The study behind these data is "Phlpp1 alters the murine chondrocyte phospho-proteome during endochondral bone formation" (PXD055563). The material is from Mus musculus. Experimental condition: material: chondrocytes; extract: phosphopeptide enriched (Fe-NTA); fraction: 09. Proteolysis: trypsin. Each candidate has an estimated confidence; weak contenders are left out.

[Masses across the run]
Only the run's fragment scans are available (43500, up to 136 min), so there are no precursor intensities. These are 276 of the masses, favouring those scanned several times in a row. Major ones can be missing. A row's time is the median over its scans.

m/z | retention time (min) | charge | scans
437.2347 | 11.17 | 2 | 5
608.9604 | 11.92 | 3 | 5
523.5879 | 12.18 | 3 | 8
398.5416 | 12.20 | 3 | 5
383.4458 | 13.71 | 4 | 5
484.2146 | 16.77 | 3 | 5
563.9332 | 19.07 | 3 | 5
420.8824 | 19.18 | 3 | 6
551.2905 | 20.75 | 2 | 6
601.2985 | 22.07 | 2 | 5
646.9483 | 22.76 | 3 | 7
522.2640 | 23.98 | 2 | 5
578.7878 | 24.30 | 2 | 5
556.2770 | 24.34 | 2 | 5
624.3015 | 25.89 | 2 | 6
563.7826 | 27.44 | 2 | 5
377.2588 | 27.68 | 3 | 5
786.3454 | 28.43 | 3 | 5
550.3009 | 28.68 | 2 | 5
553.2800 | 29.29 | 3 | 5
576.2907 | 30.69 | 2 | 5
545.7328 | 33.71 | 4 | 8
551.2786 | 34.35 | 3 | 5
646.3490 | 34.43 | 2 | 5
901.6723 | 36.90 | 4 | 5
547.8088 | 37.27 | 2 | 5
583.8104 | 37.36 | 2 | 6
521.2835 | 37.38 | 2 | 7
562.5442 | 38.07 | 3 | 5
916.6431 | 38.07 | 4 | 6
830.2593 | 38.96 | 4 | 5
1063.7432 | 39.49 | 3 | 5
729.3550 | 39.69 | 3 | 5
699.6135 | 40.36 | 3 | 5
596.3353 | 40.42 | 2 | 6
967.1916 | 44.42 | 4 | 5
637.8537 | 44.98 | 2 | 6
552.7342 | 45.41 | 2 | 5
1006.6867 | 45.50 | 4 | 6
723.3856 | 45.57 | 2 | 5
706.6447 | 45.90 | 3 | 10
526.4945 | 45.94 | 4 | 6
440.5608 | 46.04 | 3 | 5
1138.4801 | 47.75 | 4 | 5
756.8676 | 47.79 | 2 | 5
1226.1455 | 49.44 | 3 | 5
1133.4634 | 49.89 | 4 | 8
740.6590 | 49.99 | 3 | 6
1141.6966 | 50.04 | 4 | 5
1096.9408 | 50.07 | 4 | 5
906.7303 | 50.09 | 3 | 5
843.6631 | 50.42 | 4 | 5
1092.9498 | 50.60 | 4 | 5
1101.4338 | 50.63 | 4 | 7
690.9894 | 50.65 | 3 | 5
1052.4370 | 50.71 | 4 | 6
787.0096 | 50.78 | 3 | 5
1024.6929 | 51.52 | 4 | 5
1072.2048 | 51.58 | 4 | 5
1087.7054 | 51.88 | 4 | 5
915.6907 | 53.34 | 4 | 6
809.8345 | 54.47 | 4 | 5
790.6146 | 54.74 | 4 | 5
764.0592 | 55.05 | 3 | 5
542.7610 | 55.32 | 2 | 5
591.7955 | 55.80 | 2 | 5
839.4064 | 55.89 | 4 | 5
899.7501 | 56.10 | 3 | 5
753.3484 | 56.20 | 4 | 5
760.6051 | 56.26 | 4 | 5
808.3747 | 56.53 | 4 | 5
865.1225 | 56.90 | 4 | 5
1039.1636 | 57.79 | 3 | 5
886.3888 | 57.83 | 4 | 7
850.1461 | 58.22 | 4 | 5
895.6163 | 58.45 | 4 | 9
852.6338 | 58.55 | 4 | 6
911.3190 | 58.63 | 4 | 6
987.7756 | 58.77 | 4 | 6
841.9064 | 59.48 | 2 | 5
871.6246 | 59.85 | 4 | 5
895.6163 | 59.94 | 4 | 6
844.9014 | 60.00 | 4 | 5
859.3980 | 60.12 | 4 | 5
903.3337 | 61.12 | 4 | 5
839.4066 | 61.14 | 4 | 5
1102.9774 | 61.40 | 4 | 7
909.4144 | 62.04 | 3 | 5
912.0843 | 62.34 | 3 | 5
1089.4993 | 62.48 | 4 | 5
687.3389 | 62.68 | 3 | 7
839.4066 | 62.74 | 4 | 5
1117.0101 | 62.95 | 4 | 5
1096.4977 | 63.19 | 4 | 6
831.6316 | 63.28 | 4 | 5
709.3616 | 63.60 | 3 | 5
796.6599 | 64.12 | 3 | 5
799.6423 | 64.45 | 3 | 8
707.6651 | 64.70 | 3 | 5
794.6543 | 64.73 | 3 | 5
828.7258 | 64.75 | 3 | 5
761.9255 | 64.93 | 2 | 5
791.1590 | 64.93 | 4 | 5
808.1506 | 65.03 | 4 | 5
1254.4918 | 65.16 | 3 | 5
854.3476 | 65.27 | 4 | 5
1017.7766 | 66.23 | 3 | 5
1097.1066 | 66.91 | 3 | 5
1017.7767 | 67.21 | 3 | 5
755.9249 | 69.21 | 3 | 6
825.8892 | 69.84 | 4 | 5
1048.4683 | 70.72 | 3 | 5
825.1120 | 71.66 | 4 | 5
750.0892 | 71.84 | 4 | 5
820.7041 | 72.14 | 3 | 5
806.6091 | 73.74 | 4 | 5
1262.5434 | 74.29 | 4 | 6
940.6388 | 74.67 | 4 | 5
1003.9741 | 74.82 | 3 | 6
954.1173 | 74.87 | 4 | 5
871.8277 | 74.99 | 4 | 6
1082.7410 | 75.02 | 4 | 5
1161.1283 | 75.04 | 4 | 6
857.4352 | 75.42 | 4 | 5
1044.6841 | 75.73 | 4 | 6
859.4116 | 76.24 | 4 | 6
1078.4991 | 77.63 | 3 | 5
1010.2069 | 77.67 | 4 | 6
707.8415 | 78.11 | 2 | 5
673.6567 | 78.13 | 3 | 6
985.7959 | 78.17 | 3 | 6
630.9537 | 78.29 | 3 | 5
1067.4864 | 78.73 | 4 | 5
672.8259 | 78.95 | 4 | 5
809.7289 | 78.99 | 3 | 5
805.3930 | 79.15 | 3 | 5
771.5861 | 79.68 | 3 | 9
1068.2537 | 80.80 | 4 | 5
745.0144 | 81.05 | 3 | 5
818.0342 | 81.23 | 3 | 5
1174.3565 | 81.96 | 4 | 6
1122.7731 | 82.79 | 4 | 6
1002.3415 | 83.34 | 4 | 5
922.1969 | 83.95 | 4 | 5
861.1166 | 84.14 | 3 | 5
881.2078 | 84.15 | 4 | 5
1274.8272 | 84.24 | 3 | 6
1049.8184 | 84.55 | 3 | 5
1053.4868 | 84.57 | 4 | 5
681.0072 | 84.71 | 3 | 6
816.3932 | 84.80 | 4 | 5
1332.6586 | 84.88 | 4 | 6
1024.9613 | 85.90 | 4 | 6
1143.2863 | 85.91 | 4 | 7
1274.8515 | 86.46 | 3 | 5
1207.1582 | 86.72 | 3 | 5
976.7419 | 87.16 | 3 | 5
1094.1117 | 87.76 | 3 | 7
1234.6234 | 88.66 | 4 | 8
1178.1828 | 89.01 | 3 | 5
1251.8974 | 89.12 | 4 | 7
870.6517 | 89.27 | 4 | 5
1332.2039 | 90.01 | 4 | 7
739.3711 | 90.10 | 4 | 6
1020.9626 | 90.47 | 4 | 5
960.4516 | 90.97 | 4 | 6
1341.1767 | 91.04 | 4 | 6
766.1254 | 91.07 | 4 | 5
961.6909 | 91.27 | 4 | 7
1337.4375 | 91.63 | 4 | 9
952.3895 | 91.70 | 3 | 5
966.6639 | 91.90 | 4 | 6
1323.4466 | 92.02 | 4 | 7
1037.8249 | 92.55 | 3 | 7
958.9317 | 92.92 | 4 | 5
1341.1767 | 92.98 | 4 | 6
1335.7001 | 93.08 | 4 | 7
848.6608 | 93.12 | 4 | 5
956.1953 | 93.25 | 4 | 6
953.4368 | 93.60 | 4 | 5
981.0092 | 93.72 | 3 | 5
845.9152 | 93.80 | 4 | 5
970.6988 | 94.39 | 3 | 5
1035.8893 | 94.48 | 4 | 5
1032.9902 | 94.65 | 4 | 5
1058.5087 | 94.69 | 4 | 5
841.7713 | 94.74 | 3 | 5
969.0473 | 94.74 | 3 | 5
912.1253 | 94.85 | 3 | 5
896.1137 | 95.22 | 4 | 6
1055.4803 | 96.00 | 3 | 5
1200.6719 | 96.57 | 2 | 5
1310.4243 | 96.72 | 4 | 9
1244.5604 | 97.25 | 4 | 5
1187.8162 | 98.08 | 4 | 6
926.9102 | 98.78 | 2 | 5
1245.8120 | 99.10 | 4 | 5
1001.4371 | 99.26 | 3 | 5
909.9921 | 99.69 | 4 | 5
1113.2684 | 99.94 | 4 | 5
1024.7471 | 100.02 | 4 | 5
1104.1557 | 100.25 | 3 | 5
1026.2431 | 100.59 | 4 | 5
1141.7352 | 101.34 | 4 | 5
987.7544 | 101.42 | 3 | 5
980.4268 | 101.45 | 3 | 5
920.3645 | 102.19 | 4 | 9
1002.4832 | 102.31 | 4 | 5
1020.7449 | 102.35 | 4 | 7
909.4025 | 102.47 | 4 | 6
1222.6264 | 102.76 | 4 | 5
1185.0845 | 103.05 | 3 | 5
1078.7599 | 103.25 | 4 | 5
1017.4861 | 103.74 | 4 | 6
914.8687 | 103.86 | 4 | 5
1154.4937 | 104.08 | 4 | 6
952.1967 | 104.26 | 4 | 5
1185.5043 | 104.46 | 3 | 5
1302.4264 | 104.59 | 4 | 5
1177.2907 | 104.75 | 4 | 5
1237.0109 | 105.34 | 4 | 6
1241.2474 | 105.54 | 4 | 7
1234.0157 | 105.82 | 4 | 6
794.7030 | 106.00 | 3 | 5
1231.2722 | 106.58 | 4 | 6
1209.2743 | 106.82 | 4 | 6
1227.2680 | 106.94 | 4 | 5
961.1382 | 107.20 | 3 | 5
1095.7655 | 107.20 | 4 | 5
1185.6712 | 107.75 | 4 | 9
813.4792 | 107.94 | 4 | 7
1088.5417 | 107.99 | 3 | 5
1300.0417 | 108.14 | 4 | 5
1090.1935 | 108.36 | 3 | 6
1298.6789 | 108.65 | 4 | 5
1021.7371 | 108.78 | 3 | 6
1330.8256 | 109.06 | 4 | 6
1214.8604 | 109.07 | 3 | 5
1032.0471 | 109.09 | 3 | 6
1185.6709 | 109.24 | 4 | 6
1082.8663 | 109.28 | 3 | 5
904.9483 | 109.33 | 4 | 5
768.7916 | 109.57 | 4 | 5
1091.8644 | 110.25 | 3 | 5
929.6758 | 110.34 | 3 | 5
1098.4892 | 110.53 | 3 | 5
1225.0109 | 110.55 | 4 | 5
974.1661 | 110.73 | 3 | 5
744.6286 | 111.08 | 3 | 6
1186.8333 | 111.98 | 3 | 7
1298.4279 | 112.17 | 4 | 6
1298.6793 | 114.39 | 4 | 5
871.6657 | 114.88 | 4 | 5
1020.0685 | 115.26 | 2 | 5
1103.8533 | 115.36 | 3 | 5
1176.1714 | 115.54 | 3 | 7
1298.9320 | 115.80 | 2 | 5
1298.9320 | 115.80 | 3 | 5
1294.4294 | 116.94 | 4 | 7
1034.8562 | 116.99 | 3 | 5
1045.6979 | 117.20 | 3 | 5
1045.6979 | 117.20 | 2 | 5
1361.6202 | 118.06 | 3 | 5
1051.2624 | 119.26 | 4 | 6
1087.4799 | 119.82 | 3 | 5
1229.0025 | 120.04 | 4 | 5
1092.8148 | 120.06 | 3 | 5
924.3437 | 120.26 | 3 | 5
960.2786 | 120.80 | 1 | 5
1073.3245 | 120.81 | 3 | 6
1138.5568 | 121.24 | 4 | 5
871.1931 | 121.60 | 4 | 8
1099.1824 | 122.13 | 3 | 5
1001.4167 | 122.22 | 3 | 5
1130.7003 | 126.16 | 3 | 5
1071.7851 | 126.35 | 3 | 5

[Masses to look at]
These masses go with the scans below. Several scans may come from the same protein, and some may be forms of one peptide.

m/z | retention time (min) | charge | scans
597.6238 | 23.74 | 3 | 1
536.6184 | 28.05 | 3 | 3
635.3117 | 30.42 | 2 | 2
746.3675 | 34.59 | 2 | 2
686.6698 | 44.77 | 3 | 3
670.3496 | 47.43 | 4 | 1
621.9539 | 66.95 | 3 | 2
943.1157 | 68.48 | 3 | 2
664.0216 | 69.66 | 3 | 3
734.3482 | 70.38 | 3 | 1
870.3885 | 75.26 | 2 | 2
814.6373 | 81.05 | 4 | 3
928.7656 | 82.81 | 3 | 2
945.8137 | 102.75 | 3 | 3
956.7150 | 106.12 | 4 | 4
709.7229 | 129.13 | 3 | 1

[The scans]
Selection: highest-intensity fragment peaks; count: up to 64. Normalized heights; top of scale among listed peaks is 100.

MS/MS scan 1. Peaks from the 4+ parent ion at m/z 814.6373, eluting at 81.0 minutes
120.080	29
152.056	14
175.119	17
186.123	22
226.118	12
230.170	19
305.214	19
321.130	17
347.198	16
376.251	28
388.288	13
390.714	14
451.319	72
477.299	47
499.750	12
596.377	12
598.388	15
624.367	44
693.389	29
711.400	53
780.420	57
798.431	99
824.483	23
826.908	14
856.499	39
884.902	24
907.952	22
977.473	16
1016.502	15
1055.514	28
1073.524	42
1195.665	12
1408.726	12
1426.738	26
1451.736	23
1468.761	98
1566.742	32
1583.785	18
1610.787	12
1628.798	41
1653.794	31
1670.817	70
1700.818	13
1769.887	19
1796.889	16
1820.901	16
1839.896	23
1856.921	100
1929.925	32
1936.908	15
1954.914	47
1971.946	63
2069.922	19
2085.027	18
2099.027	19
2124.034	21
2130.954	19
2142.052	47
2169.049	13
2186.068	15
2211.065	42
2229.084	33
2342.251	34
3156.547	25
Fragment annotation:
ion	m/z
y1	175.119
y7	856.499
y14	1566.742
y16(2+)	884.902
y19	2069.922
b1	376.251
b2	477.299
b3	624.367
b4	711.400
b5	798.431
b7	1016.502
b8	1073.524
y11-H3PO4	1195.665
y14-H3PO4	1468.761
y15-H3PO4	1583.785
y16-H3PO4	1670.817
y17-H3PO4	1769.887
y18-H3PO4	1856.921
y19-H3PO4	1971.946
y20-H3PO4	2085.027
y21-H3PO4	2142.052
y22-H3PO4	2229.084
b4-H2O	693.389
b5-H2O	780.420
b8-H2O	1055.514
a3	596.377
imm. F	120.080
whole tag	305.214
Top hit: [+304.2071]-ATFSSMSGLDSVSDSGEGRGS[+79.9663]PLREVSR, 95%
Protein: LIM domain only 7 (Lmo7, E9PYF4)

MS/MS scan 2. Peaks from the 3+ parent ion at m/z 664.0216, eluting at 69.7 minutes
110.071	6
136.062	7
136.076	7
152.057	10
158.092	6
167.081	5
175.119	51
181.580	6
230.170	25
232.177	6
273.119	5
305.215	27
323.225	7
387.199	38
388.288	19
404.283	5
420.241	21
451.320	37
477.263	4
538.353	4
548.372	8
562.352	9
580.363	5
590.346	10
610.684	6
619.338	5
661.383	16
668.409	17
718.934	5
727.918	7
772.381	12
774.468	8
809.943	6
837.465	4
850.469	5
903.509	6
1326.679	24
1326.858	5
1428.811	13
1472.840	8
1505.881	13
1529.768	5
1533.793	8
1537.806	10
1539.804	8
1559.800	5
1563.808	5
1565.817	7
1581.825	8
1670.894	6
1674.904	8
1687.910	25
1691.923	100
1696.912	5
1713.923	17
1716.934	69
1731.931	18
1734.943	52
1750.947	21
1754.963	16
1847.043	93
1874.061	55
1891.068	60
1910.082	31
Fragment annotation:
ion	m/z
y1	175.119
y3	387.199
b1	420.241
b2	477.263
b3	590.346
b4	661.383
b5	774.468
b6	903.509
b7(2+)	668.409
b8(2+)	718.934
y1-NH3	158.092
y2-NH3	273.119
y11-H3PO4	1472.840
b9-H3PO4	1505.881
a3	562.352
whole tag	305.215
Top hit: [+304.2071]-DGLALEK[+304.2071]TS[+79.9663]PDR, 98%
Protein: Arginine/serine-rich coiled-coil protein 2 (Rsrc2, S4R2L4)

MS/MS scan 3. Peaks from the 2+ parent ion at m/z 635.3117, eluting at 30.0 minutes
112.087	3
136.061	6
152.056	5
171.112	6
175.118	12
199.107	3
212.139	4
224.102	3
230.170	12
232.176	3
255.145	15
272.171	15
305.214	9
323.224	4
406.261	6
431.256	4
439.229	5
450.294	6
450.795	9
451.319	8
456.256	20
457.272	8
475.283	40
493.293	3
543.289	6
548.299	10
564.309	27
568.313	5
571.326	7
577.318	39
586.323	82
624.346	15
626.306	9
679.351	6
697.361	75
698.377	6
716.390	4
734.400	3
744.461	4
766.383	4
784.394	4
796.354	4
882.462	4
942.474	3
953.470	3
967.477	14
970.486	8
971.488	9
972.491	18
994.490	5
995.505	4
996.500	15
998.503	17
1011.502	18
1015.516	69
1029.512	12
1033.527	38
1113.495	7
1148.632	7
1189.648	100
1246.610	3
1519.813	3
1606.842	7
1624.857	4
Fragment annotation:
ion	m/z
y1	175.118
y2	272.171
y4	456.256
y5	543.289
y7	697.361
b1	406.261
y2-NH3	255.145
y4-NH3	439.229
y7-H2O	679.351
y8-H3PO4	766.383
b2-H3PO4	475.283
b5-H3PO4	716.390
b5-H2O	796.354
parent-H3PO4(2+)	586.323
parent-H2O(2+)	626.306
imm. R-NH3	112.087
whole tag	305.214
Top hit: [+304.2071]-TS[+79.9663]PGSPSPR, 98%
Protein: LIM domain only 7 (Lmo7, E9PYF4)

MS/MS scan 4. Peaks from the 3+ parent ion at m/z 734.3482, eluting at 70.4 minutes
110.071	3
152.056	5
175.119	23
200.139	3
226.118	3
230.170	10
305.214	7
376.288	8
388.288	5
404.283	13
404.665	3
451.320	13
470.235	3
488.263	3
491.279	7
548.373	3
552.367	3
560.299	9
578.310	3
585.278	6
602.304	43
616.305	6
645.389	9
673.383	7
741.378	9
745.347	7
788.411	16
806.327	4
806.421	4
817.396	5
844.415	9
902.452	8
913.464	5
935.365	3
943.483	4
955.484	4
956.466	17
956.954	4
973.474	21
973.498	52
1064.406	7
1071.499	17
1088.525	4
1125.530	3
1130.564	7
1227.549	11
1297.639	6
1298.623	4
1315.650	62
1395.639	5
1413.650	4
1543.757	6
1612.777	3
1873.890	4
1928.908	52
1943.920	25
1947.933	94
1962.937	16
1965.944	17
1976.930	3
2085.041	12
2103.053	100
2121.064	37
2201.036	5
Fragment annotation:
ion	m/z
y1	175.119
y5	602.304
y8	973.498
y9	1088.525
y11	1315.650
y13	1543.757
b2	491.279
y5-NH3	585.278
y6-NH3	741.378
y8-H2O	955.484
y8-NH3	956.466
y9-NH3	1071.499
y11-H2O	1297.639
y11-NH3	1298.623
y12-NH3	1413.650
y14-H3PO4	1612.777
b3-H3PO4	560.299
b4-H3PO4	673.383
b5-H3PO4	788.411
b6-H3PO4	902.452
b8-H3PO4	1130.564
parent	2201.036
whole tag	305.214
Top hit: [+304.2071]-GES[+79.9663]LDNLDSQRPGSWR, 99%
Protein: LIM domain only 7 (Lmo7, E9PYF4)

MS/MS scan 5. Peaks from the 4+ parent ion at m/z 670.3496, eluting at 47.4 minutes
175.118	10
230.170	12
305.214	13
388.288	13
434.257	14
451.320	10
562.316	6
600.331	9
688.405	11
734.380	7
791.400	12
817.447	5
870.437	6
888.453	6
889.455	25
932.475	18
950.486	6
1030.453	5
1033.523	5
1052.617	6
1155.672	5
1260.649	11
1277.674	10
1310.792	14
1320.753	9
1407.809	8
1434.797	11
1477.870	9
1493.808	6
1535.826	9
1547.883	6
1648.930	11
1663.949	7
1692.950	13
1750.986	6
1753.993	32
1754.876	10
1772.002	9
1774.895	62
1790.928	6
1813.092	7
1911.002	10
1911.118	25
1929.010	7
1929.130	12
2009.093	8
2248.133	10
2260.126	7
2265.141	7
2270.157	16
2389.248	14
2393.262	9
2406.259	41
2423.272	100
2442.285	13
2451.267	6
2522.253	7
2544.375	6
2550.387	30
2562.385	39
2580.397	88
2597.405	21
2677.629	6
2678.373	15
Fragment annotation:
ion	m/z
y1	175.118
y8	734.380
y9	791.400
y10	888.453
y11	1320.753
y12	1434.797
y13	1547.883
y14	1648.930
b6	1030.453
b10	1790.928
y10-H2O	870.437
b4-H3PO4	688.405
b5-H3PO4	817.447
b6-H3PO4	932.475
b7-H3PO4	1033.523
b9-H3PO4	1260.649
b10-H3PO4	1692.950
b16-NH3	2260.126
parent	2678.373
whole tag	305.214
Top hit: [+304.2071]-RASS[+79.9663]EDTLNK[+304.2071]PGSASSGVAR, 55%; else [+304.2071]-RAS[+79.9663]SEDTLNK[+304.2071]PGSASSGVAR, 40%
Too few site-determining ions to place the modification firmly.
Protein: Cytospin-B (Specc1, Q5SXY1)

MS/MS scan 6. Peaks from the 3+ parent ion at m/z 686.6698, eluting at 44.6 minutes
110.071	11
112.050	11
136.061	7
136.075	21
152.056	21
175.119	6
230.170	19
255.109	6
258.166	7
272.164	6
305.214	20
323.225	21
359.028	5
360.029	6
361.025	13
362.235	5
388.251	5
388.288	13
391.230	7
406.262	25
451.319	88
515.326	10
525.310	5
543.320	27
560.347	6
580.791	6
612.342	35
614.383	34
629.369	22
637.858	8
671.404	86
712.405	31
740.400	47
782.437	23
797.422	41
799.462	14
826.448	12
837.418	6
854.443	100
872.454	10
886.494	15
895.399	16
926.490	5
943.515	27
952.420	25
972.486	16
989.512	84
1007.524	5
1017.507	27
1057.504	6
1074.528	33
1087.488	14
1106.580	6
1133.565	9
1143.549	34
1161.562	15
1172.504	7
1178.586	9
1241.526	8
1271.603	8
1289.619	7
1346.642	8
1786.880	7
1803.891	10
Fragment annotation:
ion	m/z
y1	451.319
y2	614.383
y3	671.404
y4	799.462
y5	886.494
y6	943.515
y7	1106.580
b1	406.262
b2	543.320
b2(2+)	272.164
b5	895.399
b6	952.420
b8	1172.504
y4-NH3	782.437
y6-NH3	926.490
b2-H2O	525.310
b3-H3PO4	612.342
b4-H3PO4	740.400
b5-H3PO4	797.422
b6-H3PO4	854.443
b7-H3PO4	1017.507
b8-H3PO4	1074.528
b9-H3PO4	1161.562
b9-H2O	1241.526
b10-H3PO4	1289.619
b11-H3PO4	1346.642
a2	515.326
imm. H	110.071
imm. Y	136.075
whole tag	305.214
Top hit: [+304.2071]-THS[+79.9663]QGGYGSQGYK[+304.2071], 99%
Protein: Phenylalanine--tRNA ligase alpha subunit (Farsa, Q8C0C7)

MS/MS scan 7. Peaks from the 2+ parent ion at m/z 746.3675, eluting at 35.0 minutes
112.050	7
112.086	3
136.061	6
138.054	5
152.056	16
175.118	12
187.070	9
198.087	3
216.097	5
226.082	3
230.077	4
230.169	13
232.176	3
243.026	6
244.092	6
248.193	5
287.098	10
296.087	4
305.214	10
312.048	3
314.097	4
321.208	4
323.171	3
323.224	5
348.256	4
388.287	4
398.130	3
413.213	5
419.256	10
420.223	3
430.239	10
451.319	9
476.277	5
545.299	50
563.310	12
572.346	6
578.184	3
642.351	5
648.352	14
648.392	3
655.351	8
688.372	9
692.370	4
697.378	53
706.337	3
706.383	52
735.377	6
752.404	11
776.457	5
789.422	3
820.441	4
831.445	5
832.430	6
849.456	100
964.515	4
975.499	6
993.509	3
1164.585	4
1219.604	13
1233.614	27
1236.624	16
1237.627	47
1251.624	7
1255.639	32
Fragment annotation:
ion	m/z
y1	175.118
y4	430.239
y7	655.351
y8	752.404
y9	849.456
b1	419.256
b2	476.277
y4-NH3	413.213
y8-NH3	735.377
y9-H2O	831.445
y9-NH3	832.430
y11-H3PO4	975.499
b3-H3PO4	545.299
b4-H3PO4	642.351
b8-H3PO4	964.515
parent-H3PO4(2+)	697.378
internal-PPGA	323.171
internal-PPPGA	420.223
imm. R-NH3	112.086
whole tag	305.214
Top hit: [+304.2071]-NGS[+79.9663]PPPGAPASR, 99%
Protein: TSC22 domain family protein 4 (Tsc22d4, Q9EQN3)

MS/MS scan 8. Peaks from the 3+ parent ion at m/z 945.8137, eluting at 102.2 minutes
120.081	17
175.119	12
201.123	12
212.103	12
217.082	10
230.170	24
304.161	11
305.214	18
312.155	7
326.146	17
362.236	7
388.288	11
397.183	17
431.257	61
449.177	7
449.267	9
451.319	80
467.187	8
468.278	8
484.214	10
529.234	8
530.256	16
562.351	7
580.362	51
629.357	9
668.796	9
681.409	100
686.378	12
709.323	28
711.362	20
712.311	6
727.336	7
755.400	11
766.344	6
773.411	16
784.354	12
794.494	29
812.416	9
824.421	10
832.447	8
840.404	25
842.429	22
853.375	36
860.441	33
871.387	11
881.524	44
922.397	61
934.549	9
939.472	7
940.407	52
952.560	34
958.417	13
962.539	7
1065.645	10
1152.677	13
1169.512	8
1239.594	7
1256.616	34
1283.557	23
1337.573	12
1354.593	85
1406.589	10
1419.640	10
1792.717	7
Fragment annotation:
ion	m/z
y1	451.319
y2	580.362
y3	681.409
y4	794.494
y5	881.524
y6	952.560
y7	1065.645
y8	1152.677
b1	362.236
b2	529.234
b4	727.336
b5	784.354
b6	871.387
b7	958.417
b9	1169.512
b10	1283.557
b11	1354.593
y2-H2O	562.351
y6-H2O	934.549
b2-H3PO4	431.257
b4-H3PO4	629.357
b4-H2O	709.323
b5-H3PO4	686.378
b5-H2O	766.344
b6-H3PO4	773.411
b6-H2O	853.375
b7-H3PO4	860.441
b7-H2O	940.407
b11-H3PO4	1256.616
b11-NH3	1337.573
internal-LS	201.123
internal-PN	212.103
internal-SE	217.082
internal-PNN	326.146
internal-PNNA	397.183
internal-PNNAS	484.214
whole tag	305.214
Top hit: [+304.2071]-GS[+79.9663]PTGSSPNNASELSLASLTEK[+304.2071], 99%
Protein: Cytospin-B (Specc1, Q5SXY1)

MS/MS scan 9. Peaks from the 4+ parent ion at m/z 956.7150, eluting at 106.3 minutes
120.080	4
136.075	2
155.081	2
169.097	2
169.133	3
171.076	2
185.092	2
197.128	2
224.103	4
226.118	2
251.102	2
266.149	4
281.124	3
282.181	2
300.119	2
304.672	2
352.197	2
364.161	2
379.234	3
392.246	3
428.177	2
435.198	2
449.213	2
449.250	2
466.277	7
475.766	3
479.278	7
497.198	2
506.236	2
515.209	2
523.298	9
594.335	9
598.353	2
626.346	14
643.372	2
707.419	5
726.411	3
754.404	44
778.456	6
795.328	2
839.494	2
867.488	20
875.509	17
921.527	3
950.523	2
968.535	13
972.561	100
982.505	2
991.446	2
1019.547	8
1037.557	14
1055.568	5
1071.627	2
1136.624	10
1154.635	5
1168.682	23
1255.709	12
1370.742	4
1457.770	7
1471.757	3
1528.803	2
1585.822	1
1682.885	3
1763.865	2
Fragment annotation:
ion	m/z
y4	466.277
y5	523.298
y6	594.335
y7	707.419
y8	778.456
y9	875.509
y10	972.561
y11	1071.627
y12	1168.682
y14	1370.742
y15	1457.770
y16	1528.803
y17	1585.822
y18	1682.885
b1	392.246
b2	479.278
b3	626.346
b4	754.404
b5	867.488
b6	968.535
b7	1055.568
b8	1154.635
b11	1471.757
b13	1763.865
y3-NH3	352.197
y4-NH3	449.250
b6-H2O	950.523
b7-H2O	1037.557
b8-H2O	1136.624
a3	598.353
a4	726.411
a5	839.494
internal-GP	155.081
internal-PA	169.097
internal-PV-CO	169.133
internal-SP	185.092
internal-PV	197.128
internal-PGA	226.118
internal-PPA	266.149
internal-PAL	282.181
internal-DSP	300.119
internal-PPAL	379.234
internal-PGASD	428.177
internal-PGASDS	515.209
imm. F	120.080
imm. Y	136.075
Top hit: [+304.2071]-SSFQITSVTTDYEGPGS[+79.9663]PGASDSPVPPALAGPPPR, 98%
Protein: TSC22 domain family protein 4 (Tsc22d4, Q9EQN3)

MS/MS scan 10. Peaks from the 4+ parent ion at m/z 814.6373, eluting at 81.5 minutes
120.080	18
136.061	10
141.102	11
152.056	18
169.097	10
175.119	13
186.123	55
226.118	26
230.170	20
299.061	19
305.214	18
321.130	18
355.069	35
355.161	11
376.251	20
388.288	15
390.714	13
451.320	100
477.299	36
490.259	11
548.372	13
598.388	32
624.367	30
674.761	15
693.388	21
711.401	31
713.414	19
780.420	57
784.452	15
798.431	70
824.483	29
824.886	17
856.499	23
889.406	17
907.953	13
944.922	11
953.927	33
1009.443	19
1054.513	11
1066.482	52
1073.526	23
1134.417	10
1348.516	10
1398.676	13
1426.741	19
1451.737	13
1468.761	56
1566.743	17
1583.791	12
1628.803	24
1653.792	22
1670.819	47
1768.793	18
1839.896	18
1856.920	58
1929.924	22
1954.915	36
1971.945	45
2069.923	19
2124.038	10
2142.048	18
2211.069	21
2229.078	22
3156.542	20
Same precursor as scan 1. Recurring here: that scan's b3, b4, b5, b8, y1, y7, y14 and y19.
Fragment annotation:
ion	m/z
y1	175.119
y4	490.259
y7	856.499
y14	1566.743
y16	1768.793
y19	2069.923
b1	376.251
b2	477.299
b3	624.367
b4	711.401
b5	798.431
b8	1073.526
y14-H3PO4	1468.761
y15-H3PO4	1583.791
y16-H3PO4	1670.819
y18-H3PO4	1856.920
y19-H3PO4	1971.945
y21-H3PO4	2142.048
y22-H3PO4	2229.078
b4-H2O	693.388
b5-H2O	780.420
imm. F	120.080
whole tag	305.214
Top hit: [+304.2071]-ATFSSMSGLDSVSDSGEGRGS[+79.9663]PLREVSR, 75%; else [+304.2071]-ATFSSMSGLDSVSDS[+79.9663]GEGRGSPLREVSR, 25%
Too few site-determining ions to place the modification firmly.
Protein: LIM domain only 7 (Lmo7, E9PYF4)

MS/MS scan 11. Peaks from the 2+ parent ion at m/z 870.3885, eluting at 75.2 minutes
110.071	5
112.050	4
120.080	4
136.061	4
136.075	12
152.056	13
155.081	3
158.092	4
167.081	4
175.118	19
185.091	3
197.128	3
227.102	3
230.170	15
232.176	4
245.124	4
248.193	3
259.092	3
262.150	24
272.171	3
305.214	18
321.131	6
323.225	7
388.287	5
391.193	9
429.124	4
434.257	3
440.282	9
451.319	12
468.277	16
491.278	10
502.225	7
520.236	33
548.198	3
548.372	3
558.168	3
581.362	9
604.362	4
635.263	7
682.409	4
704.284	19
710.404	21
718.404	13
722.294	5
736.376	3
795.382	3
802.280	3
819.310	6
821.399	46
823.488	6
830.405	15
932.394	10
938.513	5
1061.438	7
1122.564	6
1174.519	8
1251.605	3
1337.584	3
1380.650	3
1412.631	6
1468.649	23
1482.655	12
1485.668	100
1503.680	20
Fragment annotation:
ion	m/z
y1	175.118
y2	262.150
y3	391.193
y4	520.236
y5	635.263
b1	468.277
b2	581.362
b3	710.404
b4	823.488
b5	938.513
y1-NH3	158.092
y2-NH3	245.124
y4-H2O	502.225
y6-H3PO4	704.284
y7-H3PO4	819.310
y8-H3PO4	932.394
y9-H3PO4	1061.438
y10-H3PO4	1174.519
b7-H3PO4	1122.564
b8-H3PO4	1251.605
b9-H3PO4	1380.650
a1	440.282
a3	682.409
parent-H3PO4(2+)	821.399
internal-EE	259.092
imm. Y	136.075
whole tag	305.214
Top hit: [+304.2071]-YLEIDS[+79.9663]DEESR, 99%
Protein: Protein SDA1 homolog (Sdad1, Q80UZ2)

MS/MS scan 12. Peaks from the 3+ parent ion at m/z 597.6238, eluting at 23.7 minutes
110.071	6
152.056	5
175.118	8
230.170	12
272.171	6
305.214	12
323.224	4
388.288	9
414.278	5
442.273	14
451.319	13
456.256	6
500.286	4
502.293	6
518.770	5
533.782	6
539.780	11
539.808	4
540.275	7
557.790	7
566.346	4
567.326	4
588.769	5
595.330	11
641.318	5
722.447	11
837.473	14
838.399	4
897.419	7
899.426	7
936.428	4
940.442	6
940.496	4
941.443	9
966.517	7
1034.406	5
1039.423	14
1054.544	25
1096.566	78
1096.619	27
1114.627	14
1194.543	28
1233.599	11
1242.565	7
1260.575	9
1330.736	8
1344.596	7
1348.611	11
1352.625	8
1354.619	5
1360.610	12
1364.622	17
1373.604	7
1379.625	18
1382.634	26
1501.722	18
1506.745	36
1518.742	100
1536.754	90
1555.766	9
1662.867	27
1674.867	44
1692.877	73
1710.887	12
Fragment annotation:
ion	m/z
y1	451.319
y2	566.346
y3	722.447
y4	837.473
y5	966.517
b1	442.273
b8-H3PO4	1242.565
a1	414.278
imm. H	110.071
whole tag	305.214
Top hit: [+304.2071]-HS[+79.9663]SEEDRDK[+304.2071], 70%; else [+304.2071]-HSS[+79.9663]EEDRDK[+304.2071], 15%
Too few site-determining ions to place the modification firmly.
Protein: Serine/threonine-protein kinase PRP4 homolog (Prp4k, Q61136)

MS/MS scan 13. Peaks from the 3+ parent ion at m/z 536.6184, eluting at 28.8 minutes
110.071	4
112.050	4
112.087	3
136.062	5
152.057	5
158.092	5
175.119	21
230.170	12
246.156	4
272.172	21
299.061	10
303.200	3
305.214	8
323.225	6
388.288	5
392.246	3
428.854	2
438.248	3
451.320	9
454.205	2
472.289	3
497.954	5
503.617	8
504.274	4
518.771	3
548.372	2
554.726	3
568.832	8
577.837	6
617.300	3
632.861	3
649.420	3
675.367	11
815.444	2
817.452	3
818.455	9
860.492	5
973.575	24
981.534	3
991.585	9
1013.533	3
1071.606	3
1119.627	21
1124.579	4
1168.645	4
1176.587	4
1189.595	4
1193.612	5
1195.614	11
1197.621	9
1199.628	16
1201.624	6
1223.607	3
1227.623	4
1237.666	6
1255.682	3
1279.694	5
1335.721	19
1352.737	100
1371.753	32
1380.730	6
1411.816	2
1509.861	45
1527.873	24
Fragment annotation:
ion	m/z
y1	175.119
y2	246.156
y5	617.300
b1	392.246
y1-NH3	158.092
b5-H3PO4(2+)	568.832
b6-H3PO4(2+)	632.861
imm. R-NH3	112.087
whole tag	305.214
Top hit: [+304.2071]-SK[+304.2071]S[+79.9663]QDQAR, 90%
Protein: Serine/threonine-protein kinase PRP4 homolog (Prp4k, Q61136)

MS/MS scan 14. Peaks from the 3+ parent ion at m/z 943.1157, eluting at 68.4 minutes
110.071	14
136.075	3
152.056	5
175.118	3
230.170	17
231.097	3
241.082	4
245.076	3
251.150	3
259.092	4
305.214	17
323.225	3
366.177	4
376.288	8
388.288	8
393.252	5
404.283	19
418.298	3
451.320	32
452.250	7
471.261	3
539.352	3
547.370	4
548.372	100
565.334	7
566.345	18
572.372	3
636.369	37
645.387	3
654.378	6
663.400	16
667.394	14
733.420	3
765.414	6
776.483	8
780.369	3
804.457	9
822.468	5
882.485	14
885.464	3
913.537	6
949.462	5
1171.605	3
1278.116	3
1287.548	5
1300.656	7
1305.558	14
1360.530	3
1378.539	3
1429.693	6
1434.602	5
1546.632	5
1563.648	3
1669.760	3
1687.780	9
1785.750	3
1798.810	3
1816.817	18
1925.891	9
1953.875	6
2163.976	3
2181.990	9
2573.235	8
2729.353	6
Fragment annotation:
ion	m/z
y1	451.320
y2	548.372
y3	663.400
y4	776.483
y5	913.537
y7	1171.605
y8	1300.656
y9	1429.693
y11	1687.780
y13	1925.891
b1	404.283
b12	1785.750
y3-H2O	645.387
y11-H2O	1669.760
b3-H3PO4	636.369
b4-H3PO4	733.420
b5-H3PO4	804.457
b6-H3PO4(2+)	471.261
b13-H3PO4	1816.817
b14-H3PO4	1953.875
b16-H3PO4	2181.990
a1	376.288
a2	539.352
internal-TE	231.097
internal-EE-H2O	241.082
internal-HL	251.150
internal-EE	259.092
internal-HLD	366.177
imm. H	110.071
imm. Y	136.075
whole tag	305.214
Top hit: [+304.2071]-VYS[+79.9663]PAHTEEEEEEHLDPK[+304.2071], 85%; else [+304.2071]-VYSPAHT[+79.9663]EEEEEEHLDPK[+304.2071], 15%
Too few site-determining ions to place the modification firmly.
Protein: AT-rich interactive domain-containing protein 1A (Arid1a, A2BH40)

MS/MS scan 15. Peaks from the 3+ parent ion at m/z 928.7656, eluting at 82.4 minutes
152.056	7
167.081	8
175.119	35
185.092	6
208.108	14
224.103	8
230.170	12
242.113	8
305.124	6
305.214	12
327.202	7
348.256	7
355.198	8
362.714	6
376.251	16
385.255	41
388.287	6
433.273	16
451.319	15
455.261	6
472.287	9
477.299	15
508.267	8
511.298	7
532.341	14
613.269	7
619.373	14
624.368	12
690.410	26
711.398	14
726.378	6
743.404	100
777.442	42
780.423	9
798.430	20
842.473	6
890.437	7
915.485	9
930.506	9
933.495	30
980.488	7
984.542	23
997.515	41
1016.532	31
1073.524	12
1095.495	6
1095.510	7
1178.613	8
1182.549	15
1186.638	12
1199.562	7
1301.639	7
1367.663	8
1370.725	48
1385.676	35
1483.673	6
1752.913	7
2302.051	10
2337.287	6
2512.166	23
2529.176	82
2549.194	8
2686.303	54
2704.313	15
Compared with scan 1, the neutral mass is about 471.25 Da lighter. The peaks in common include that scan's b1, b2, b3, b4, b5, b8 and y1. Shifted by that mass: that scan's y7 to 385.255 (y3 here), y14 to 1095.495 (y10 here).
Fragment annotation:
ion	m/z
y1	175.119
y3	385.255
y10	1095.495
b1	376.251
b2	477.299
b3	624.368
b4	711.398
b5	798.430
b8	1073.524
b10	1301.639
y5-H3PO4	511.298
y7-H3PO4(2+)	362.714
y10-H3PO4	997.515
y14-H3PO4	1385.676
b5-H2O	780.423
b21-H3PO4	2302.051
a1	348.256
whole tag	305.214
Top hit: [+304.2071]-ATFSSMSGLDSVSDSGEGRGS[+79.9663]PLR, 90%; else [+304.2071]-ATFSSMSGLDSVSDS[+79.9663]GEGRGSPLR, 5%
Too few site-determining ions to place the modification firmly.
Protein: LIM domain only 7 (Lmo7, E9PYF4)

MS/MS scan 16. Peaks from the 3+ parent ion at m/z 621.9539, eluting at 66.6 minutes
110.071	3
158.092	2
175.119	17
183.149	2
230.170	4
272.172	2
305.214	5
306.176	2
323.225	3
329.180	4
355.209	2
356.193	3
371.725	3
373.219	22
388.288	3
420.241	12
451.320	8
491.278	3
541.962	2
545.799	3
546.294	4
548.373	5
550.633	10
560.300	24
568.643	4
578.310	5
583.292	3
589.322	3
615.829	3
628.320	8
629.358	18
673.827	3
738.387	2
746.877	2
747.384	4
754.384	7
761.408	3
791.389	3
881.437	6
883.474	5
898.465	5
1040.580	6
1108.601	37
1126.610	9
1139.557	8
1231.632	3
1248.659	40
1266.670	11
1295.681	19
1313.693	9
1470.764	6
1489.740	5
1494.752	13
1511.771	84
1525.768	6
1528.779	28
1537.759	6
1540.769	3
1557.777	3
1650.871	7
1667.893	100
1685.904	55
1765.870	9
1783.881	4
Fragment annotation:
ion	m/z
y1	175.119
y3	373.219
b1	420.241
b2	491.278
y1-NH3	158.092
y3-H2O	355.209
y3-NH3	356.193
y5-H3PO4	628.320
y7-H3PO4	898.465
y9-H3PO4	1108.601
y11-H3PO4(2+)	673.827
b3-H3PO4	560.300
b7-H3PO4	1040.580
whole tag	305.214
Top hit: [+304.2071]-DAS[+79.9663]PINRWS[+79.9663]PTR, 99%
Protein: Serine/threonine-protein kinase PRP4 homolog (Prp4k, Q61136)

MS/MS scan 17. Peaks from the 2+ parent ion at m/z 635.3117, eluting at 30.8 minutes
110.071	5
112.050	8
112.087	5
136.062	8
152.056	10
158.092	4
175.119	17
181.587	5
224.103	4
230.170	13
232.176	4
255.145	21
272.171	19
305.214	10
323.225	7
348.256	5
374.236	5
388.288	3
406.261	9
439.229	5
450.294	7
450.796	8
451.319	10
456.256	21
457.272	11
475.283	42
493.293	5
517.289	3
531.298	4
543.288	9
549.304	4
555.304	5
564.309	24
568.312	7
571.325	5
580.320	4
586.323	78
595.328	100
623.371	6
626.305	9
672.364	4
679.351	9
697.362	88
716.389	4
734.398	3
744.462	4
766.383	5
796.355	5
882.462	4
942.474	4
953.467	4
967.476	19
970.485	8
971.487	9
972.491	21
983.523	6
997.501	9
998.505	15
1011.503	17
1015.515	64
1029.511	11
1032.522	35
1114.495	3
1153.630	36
Same precursor as scan 3. Shared peaks include that scan's b1, y1, y2, y4, y5 and y7.
Fragment annotation:
ion	m/z
y1	175.119
y2	272.171
y4	456.256
y5	543.288
y7	697.362
b1	406.261
y1-NH3	158.092
y2-NH3	255.145
y4-NH3	439.229
y7-H2O	679.351
y8-H3PO4	766.383
b2-H3PO4	475.283
b5-H3PO4	716.389
b5-H2O	796.355
parent-H3PO4(2+)	586.323
parent-H2O(2+)	626.305
imm. R-NH3	112.087
whole tag	305.214
Top hit: [+304.2071]-TS[+79.9663]PGSPSPR, 99%
Protein: LIM domain only 7 (Lmo7, E9PYF4)

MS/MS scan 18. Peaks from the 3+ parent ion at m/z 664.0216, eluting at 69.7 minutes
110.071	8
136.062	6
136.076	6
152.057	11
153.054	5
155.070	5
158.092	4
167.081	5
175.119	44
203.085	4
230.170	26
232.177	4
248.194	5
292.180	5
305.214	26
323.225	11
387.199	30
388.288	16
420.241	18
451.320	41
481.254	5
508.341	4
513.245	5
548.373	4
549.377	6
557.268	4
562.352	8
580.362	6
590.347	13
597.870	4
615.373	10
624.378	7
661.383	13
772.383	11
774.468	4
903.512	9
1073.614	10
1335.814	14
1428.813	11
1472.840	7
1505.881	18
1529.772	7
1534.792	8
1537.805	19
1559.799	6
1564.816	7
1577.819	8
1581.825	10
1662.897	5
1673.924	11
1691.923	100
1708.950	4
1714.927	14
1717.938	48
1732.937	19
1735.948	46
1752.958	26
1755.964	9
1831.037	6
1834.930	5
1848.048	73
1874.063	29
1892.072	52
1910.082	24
The same precursor as scan 2 and at about the same time. Shared peaks include that scan's b1, b3, b4, b5, b6, y1 and y3.
Fragment annotation:
ion	m/z
y1	175.119
y3	387.199
b1	420.241
b3	590.347
b4	661.383
b5	774.468
b6	903.512
b7	1335.814
y1-NH3	158.092
y5-H3PO4	557.268
y11-H3PO4	1472.840
b9-H3PO4	1505.881
a3	562.352
whole tag	305.214
Top hit: [+304.2071]-DGLALEK[+304.2071]TS[+79.9663]PDR, 95%; else [+304.2071]-DGLALEK[+304.2071]T[+79.9663]SPDR, 5%
Too few site-determining ions to place the modification firmly.
Protein: Arginine/serine-rich coiled-coil protein 2 (Rsrc2, S4R2L4)

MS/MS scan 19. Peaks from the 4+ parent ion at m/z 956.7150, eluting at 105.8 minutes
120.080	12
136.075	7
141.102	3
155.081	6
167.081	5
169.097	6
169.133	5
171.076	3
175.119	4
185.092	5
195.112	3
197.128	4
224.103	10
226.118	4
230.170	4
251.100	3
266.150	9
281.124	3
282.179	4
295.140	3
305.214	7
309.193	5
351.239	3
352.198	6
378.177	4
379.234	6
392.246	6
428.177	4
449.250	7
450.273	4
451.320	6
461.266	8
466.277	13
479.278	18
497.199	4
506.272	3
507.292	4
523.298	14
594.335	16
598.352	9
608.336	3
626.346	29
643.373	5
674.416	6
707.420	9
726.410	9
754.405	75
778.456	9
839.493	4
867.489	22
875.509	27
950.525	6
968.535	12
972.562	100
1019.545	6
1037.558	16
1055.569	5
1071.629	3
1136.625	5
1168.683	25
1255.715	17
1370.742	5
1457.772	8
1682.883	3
Same precursor as scan 9. The peaks in common include scan 9's y8, y9, y10, y11, y12, y14, y15 and y18.
Fragment annotation:
ion	m/z
y1	175.119
y4	466.277
y5	523.298
y6	594.335
y7	707.420
y8	778.456
y9	875.509
y10	972.562
y11	1071.629
y12	1168.683
y13	1255.715
y14	1370.742
y15	1457.772
y18	1682.883
b1	392.246
b2	479.278
b3	626.346
b4	754.405
b5	867.489
b6	968.535
b7	1055.569
y3-NH3	352.198
y4-NH3	449.250
y5-NH3	506.272
b2-H2O	461.266
b3-H2O	608.336
b6-H2O	950.525
b7-H2O	1037.558
b8-H2O	1136.625
a3	598.352
a4	726.410
a5	839.493
internal-PA-CO	141.102
internal-GP	155.081
internal-SP-H2O	167.081
internal-PA	169.097
internal-PV-CO	169.133
internal-SP	185.092
internal-PP	195.112
internal-PV	197.128
internal-PGA	226.118
internal-PPA	266.150
internal-PAL	282.179
internal-PPAL	379.234
internal-PGASD	428.177
internal-PPALA	450.273
internal-PPALAG	507.292
imm. F	120.080
imm. Y	136.075
whole tag	305.214
Top hit: [+304.2071]-SSFQITSVTTDYEGPGS[+79.9663]PGASDSPVPPALAGPPPR, 60%; else [+304.2071]-SSFQITSVT[+79.9663]TDYEGPGSPGASDSPVPPALAGPPPR, 15%; else [+304.2071]-SSFQITSVTT[+79.9663]DYEGPGSPGASDSPVPPALAGPPPR, 15%; else [+304.2071]-SSFQITSVTTDY[+79.9663]EGPGSPGASDSPVPPALAGPPPR, 5%
Too few site-determining ions to place the modification firmly.
Protein: TSC22 domain family protein 4 (Tsc22d4, Q9EQN3)

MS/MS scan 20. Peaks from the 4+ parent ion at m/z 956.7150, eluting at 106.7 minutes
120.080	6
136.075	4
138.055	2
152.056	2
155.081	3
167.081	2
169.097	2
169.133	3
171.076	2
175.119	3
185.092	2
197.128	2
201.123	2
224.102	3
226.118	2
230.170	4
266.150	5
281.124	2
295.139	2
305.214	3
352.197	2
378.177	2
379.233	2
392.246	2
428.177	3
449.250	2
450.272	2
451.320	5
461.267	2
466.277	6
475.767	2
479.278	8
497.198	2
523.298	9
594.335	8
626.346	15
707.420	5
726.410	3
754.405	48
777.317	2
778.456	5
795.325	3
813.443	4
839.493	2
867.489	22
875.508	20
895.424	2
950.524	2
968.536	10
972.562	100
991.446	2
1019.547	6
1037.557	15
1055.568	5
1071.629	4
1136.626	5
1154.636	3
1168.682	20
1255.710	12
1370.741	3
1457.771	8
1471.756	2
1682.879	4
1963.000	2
The same precursor as scan 9 and at about the same time. Shared peaks include scan 9's y8, y9, y10, y11, y12, y14, y15 and y18.
Fragment annotation:
ion	m/z
y1	175.119
y4	466.277
y5	523.298
y6	594.335
y7	707.420
y8	778.456
y9	875.508
y10	972.562
y11	1071.629
y12	1168.682
y14	1370.741
y15	1457.771
y18	1682.879
b1	392.246
b2	479.278
b3	626.346
b4	754.405
b5	867.489
b6	968.536
b7	1055.568
b8	1154.636
b11	1471.756
y3-NH3	352.197
y4-NH3	449.250
y22-H3PO4	1963.000
b2-H2O	461.267
b6-H2O	950.524
b7-H2O	1037.557
b8-H2O	1136.626
a4	726.410
a5	839.493
internal-GP	155.081
internal-SP-H2O	167.081
internal-PA	169.097
internal-PV-CO	169.133
internal-SP	185.092
internal-PV	197.128
internal-VT	201.123
internal-PGA	226.118
internal-PPA	266.150
internal-PPAL	379.233
internal-PGASD	428.177
internal-PPALA	450.272
imm. F	120.080
imm. Y	136.075
whole tag	305.214
Top hit: [+304.2071]-SSFQITSVTTDYEGPGS[+79.9663]PGASDSPVPPALAGPPPR, 90%
Protein: TSC22 domain family protein 4 (Tsc22d4, Q9EQN3)

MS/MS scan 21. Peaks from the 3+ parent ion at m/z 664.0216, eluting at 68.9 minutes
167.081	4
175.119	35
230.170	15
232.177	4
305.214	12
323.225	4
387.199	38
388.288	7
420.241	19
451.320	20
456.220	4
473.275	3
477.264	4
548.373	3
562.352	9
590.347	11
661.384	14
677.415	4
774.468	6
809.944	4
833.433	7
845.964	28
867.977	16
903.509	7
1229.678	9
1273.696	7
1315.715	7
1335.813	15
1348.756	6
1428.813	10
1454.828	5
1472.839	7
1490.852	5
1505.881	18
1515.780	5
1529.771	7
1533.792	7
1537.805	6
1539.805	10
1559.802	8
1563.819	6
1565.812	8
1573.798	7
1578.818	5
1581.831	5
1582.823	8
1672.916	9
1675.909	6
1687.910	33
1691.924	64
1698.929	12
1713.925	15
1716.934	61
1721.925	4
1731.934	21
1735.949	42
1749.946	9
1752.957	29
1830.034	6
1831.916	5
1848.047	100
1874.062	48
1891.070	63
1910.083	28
Same precursor as scan 2. The peaks in common include scan 2's b1, b2, b3, b4, b5, b6, y1 and y3.
Fragment annotation:
ion	m/z
y1	175.119
y3	387.199
b1	420.241
b2	477.264
b3	590.347
b4	661.384
b5	774.468
b6	903.509
b7	1335.813
y4-H3PO4	456.220
y11-H3PO4	1472.839
b9-H3PO4	1505.881
a3	562.352
whole tag	305.214
Top hit: [+304.2071]-DGLALEK[+304.2071]TS[+79.9663]PDR, 98%
Protein: Arginine/serine-rich coiled-coil protein 2 (Rsrc2, S4R2L4)

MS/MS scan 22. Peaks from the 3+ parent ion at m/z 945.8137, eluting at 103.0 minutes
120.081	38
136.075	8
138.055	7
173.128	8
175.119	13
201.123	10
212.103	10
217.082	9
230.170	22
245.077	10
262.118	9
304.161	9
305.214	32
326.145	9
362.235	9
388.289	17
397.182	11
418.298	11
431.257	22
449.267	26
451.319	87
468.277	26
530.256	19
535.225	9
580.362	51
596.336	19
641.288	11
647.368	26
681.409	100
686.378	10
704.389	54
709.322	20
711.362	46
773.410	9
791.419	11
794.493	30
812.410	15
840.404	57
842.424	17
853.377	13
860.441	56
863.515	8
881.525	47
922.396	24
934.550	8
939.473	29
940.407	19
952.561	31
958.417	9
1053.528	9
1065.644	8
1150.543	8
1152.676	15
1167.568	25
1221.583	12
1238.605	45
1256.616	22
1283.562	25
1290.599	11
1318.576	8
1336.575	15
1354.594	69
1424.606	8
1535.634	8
The same precursor as scan 8. A modification may sit on another residue here, which would move the fragments between the two sites. Recurring here: that scan's y1, y2, y3, y4, y5, y6, y7 and y8.
Fragment annotation:
ion	m/z
y1	451.319
y2	580.362
y3	681.409
y4	794.493
y5	881.525
y6	952.561
y7	1065.644
y8	1152.676
b1	362.235
b2	449.267
b4	647.368
b5	704.389
b6	791.419
b7	958.417
b10	1283.562
b11	1354.594
y5-H2O	863.515
y6-H2O	934.550
b2-H2O	431.257
b5-H2O	686.378
b6-H2O	773.410
b7-H3PO4	860.441
b7-H2O	940.407
b11-H3PO4	1256.616
b11-H2O	1336.575
b12-NH3	1424.606
internal-LS-CO	173.128
internal-LS	201.123
internal-PN	212.103
internal-SE	217.082
internal-PNN	326.145
internal-PNNA	397.182
whole tag	305.214
Top hit: [+304.2071]-GSPTGSS[+79.9663]PNNASELSLASLTEK[+304.2071], 95%
Protein: Cytospin-B (Specc1, Q5SXY1)

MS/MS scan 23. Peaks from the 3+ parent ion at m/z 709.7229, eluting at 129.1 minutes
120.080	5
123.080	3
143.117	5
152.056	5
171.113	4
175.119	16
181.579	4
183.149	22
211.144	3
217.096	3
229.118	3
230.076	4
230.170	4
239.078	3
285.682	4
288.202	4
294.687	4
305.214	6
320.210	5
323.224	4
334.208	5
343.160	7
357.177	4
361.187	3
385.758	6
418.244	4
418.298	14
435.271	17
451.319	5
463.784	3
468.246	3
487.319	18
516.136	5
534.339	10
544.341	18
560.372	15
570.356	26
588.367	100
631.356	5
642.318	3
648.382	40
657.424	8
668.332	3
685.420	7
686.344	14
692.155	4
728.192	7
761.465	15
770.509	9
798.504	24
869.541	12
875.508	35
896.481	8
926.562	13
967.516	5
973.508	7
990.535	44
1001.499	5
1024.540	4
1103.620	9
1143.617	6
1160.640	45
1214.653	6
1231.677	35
Fragment annotation:
ion	m/z
y1	175.119
y2	288.202
y3	435.271
y4	534.339
y5	648.382
y6	761.465
y7	875.508
y8	990.535
y9	1103.620
y10	1160.640
y11	1231.677
b1	418.298
b3	686.344
b5	896.481
b6	967.516
b7	1024.540
y3-NH3	418.244
y5-NH3	631.356
y8-NH3	973.508
y10-NH3	1143.617
y11-NH3	1214.653
b2-H3PO4	487.319
b3-H3PO4	588.367
b3-H2O	668.332
b4-H3PO4	685.420
b5-H3PO4	798.504
b6-H3PO4	869.541
b7-H3PO4	926.562
internal-GL-CO	143.117
internal-GL	171.113
internal-PI-CO	183.149
internal-PI	211.144
internal-LD	229.118
internal-DN	230.076
internal-LDN	343.160
internal-AGLD	357.177
internal-NVF	361.187
imm. F	120.080
whole tag	305.214
Top hit: [+304.2071]-LS[+79.9663]TPIAGLDNINVFLR, 80%; else [+304.2071]-LST[+79.9663]PIAGLDNINVFLR, 20%
Too few site-determining ions to place the modification firmly.
Protein: LIM domain only 7 (Lmo7, E9PYF4)

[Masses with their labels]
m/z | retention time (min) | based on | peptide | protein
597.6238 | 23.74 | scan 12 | [+304.2071]-HS[+79.9663]SEEDRDK[+304.2071] (site uncertain) | Prp4k
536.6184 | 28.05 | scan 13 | [+304.2071]-SK[+304.2071]S[+79.9663]QDQAR | Prp4k
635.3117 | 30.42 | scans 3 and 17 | [+304.2071]-TS[+79.9663]PGSPSPR | Lmo7
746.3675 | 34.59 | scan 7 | [+304.2071]-NGS[+79.9663]PPPGAPASR | Tsc22d4
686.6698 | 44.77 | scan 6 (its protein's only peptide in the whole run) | [+304.2071]-THS[+79.9663]QGGYGSQGYK[+304.2071] | Farsa (rests on one peptide)
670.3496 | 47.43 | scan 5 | [+304.2071]-RASS[+79.9663]EDTLNK[+304.2071]PGSASSGVAR (site uncertain) | Specc1
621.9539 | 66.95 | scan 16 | [+304.2071]-DAS[+79.9663]PINRWS[+79.9663]PTR | Prp4k
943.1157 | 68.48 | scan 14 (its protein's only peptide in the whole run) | [+304.2071]-VYS[+79.9663]PAHTEEEEEEHLDPK[+304.2071] (site uncertain) | Arid1a (rests on one peptide)
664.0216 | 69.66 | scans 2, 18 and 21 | [+304.2071]-DGLALEK[+304.2071]TS[+79.9663]PDR | Rsrc2
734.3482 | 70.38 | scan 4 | [+304.2071]-GES[+79.9663]LDNLDSQRPGSWR | Lmo7
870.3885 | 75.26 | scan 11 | [+304.2071]-YLEIDS[+79.9663]DEESR | Sdad1
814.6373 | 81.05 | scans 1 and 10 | [+304.2071]-ATFSSMSGLDSVSDSGEGRGS[+79.9663]PLREVSR | Lmo7
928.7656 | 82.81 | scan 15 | [+304.2071]-ATFSSMSGLDSVSDSGEGRGS[+79.9663]PLR (site uncertain) | Lmo7
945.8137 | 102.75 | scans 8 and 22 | [+304.2071]-GS[+79.9663]PTGSSPNNASELSLASLTEK[+304.2071] | Specc1
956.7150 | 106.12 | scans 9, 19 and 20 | [+304.2071]-SSFQITSVTTDYEGPGS[+79.9663]PGASDSPVPPALAGPPPR | Tsc22d4
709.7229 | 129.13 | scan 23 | [+304.2071]-LS[+79.9663]TPIAGLDNINVFLR (site uncertain) | Lmo7

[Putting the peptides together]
- Scans 1, 3, 4, 10, 15, 17 and 23: 5 peptides of LIM domain only 7 (Lmo7, E9PYF4). These scans cover residues 63-78, 1000-1027, 1531-1546 and 1598-1606 of its 1699 residues.
- Scans 5, 8 and 22: 2 peptides of Cytospin-B (Specc1, Q5SXY1). These scans cover residues 52-71 and 354-375 of its 1067 residues.
- Scans 7, 9, 19 and 20: 2 peptides of TSC22 domain family protein 4 (Tsc22d4, Q9EQN3). These scans cover residues 8-42 and 60-71 of its 387 residues.
- Scans 12, 13 and 16: 3 peptides of Serine/threonine-protein kinase PRP4 homolog (Prp4k, Q61136). These scans cover residues 60-68, 231-238 and 429-440 of its 1007 residues.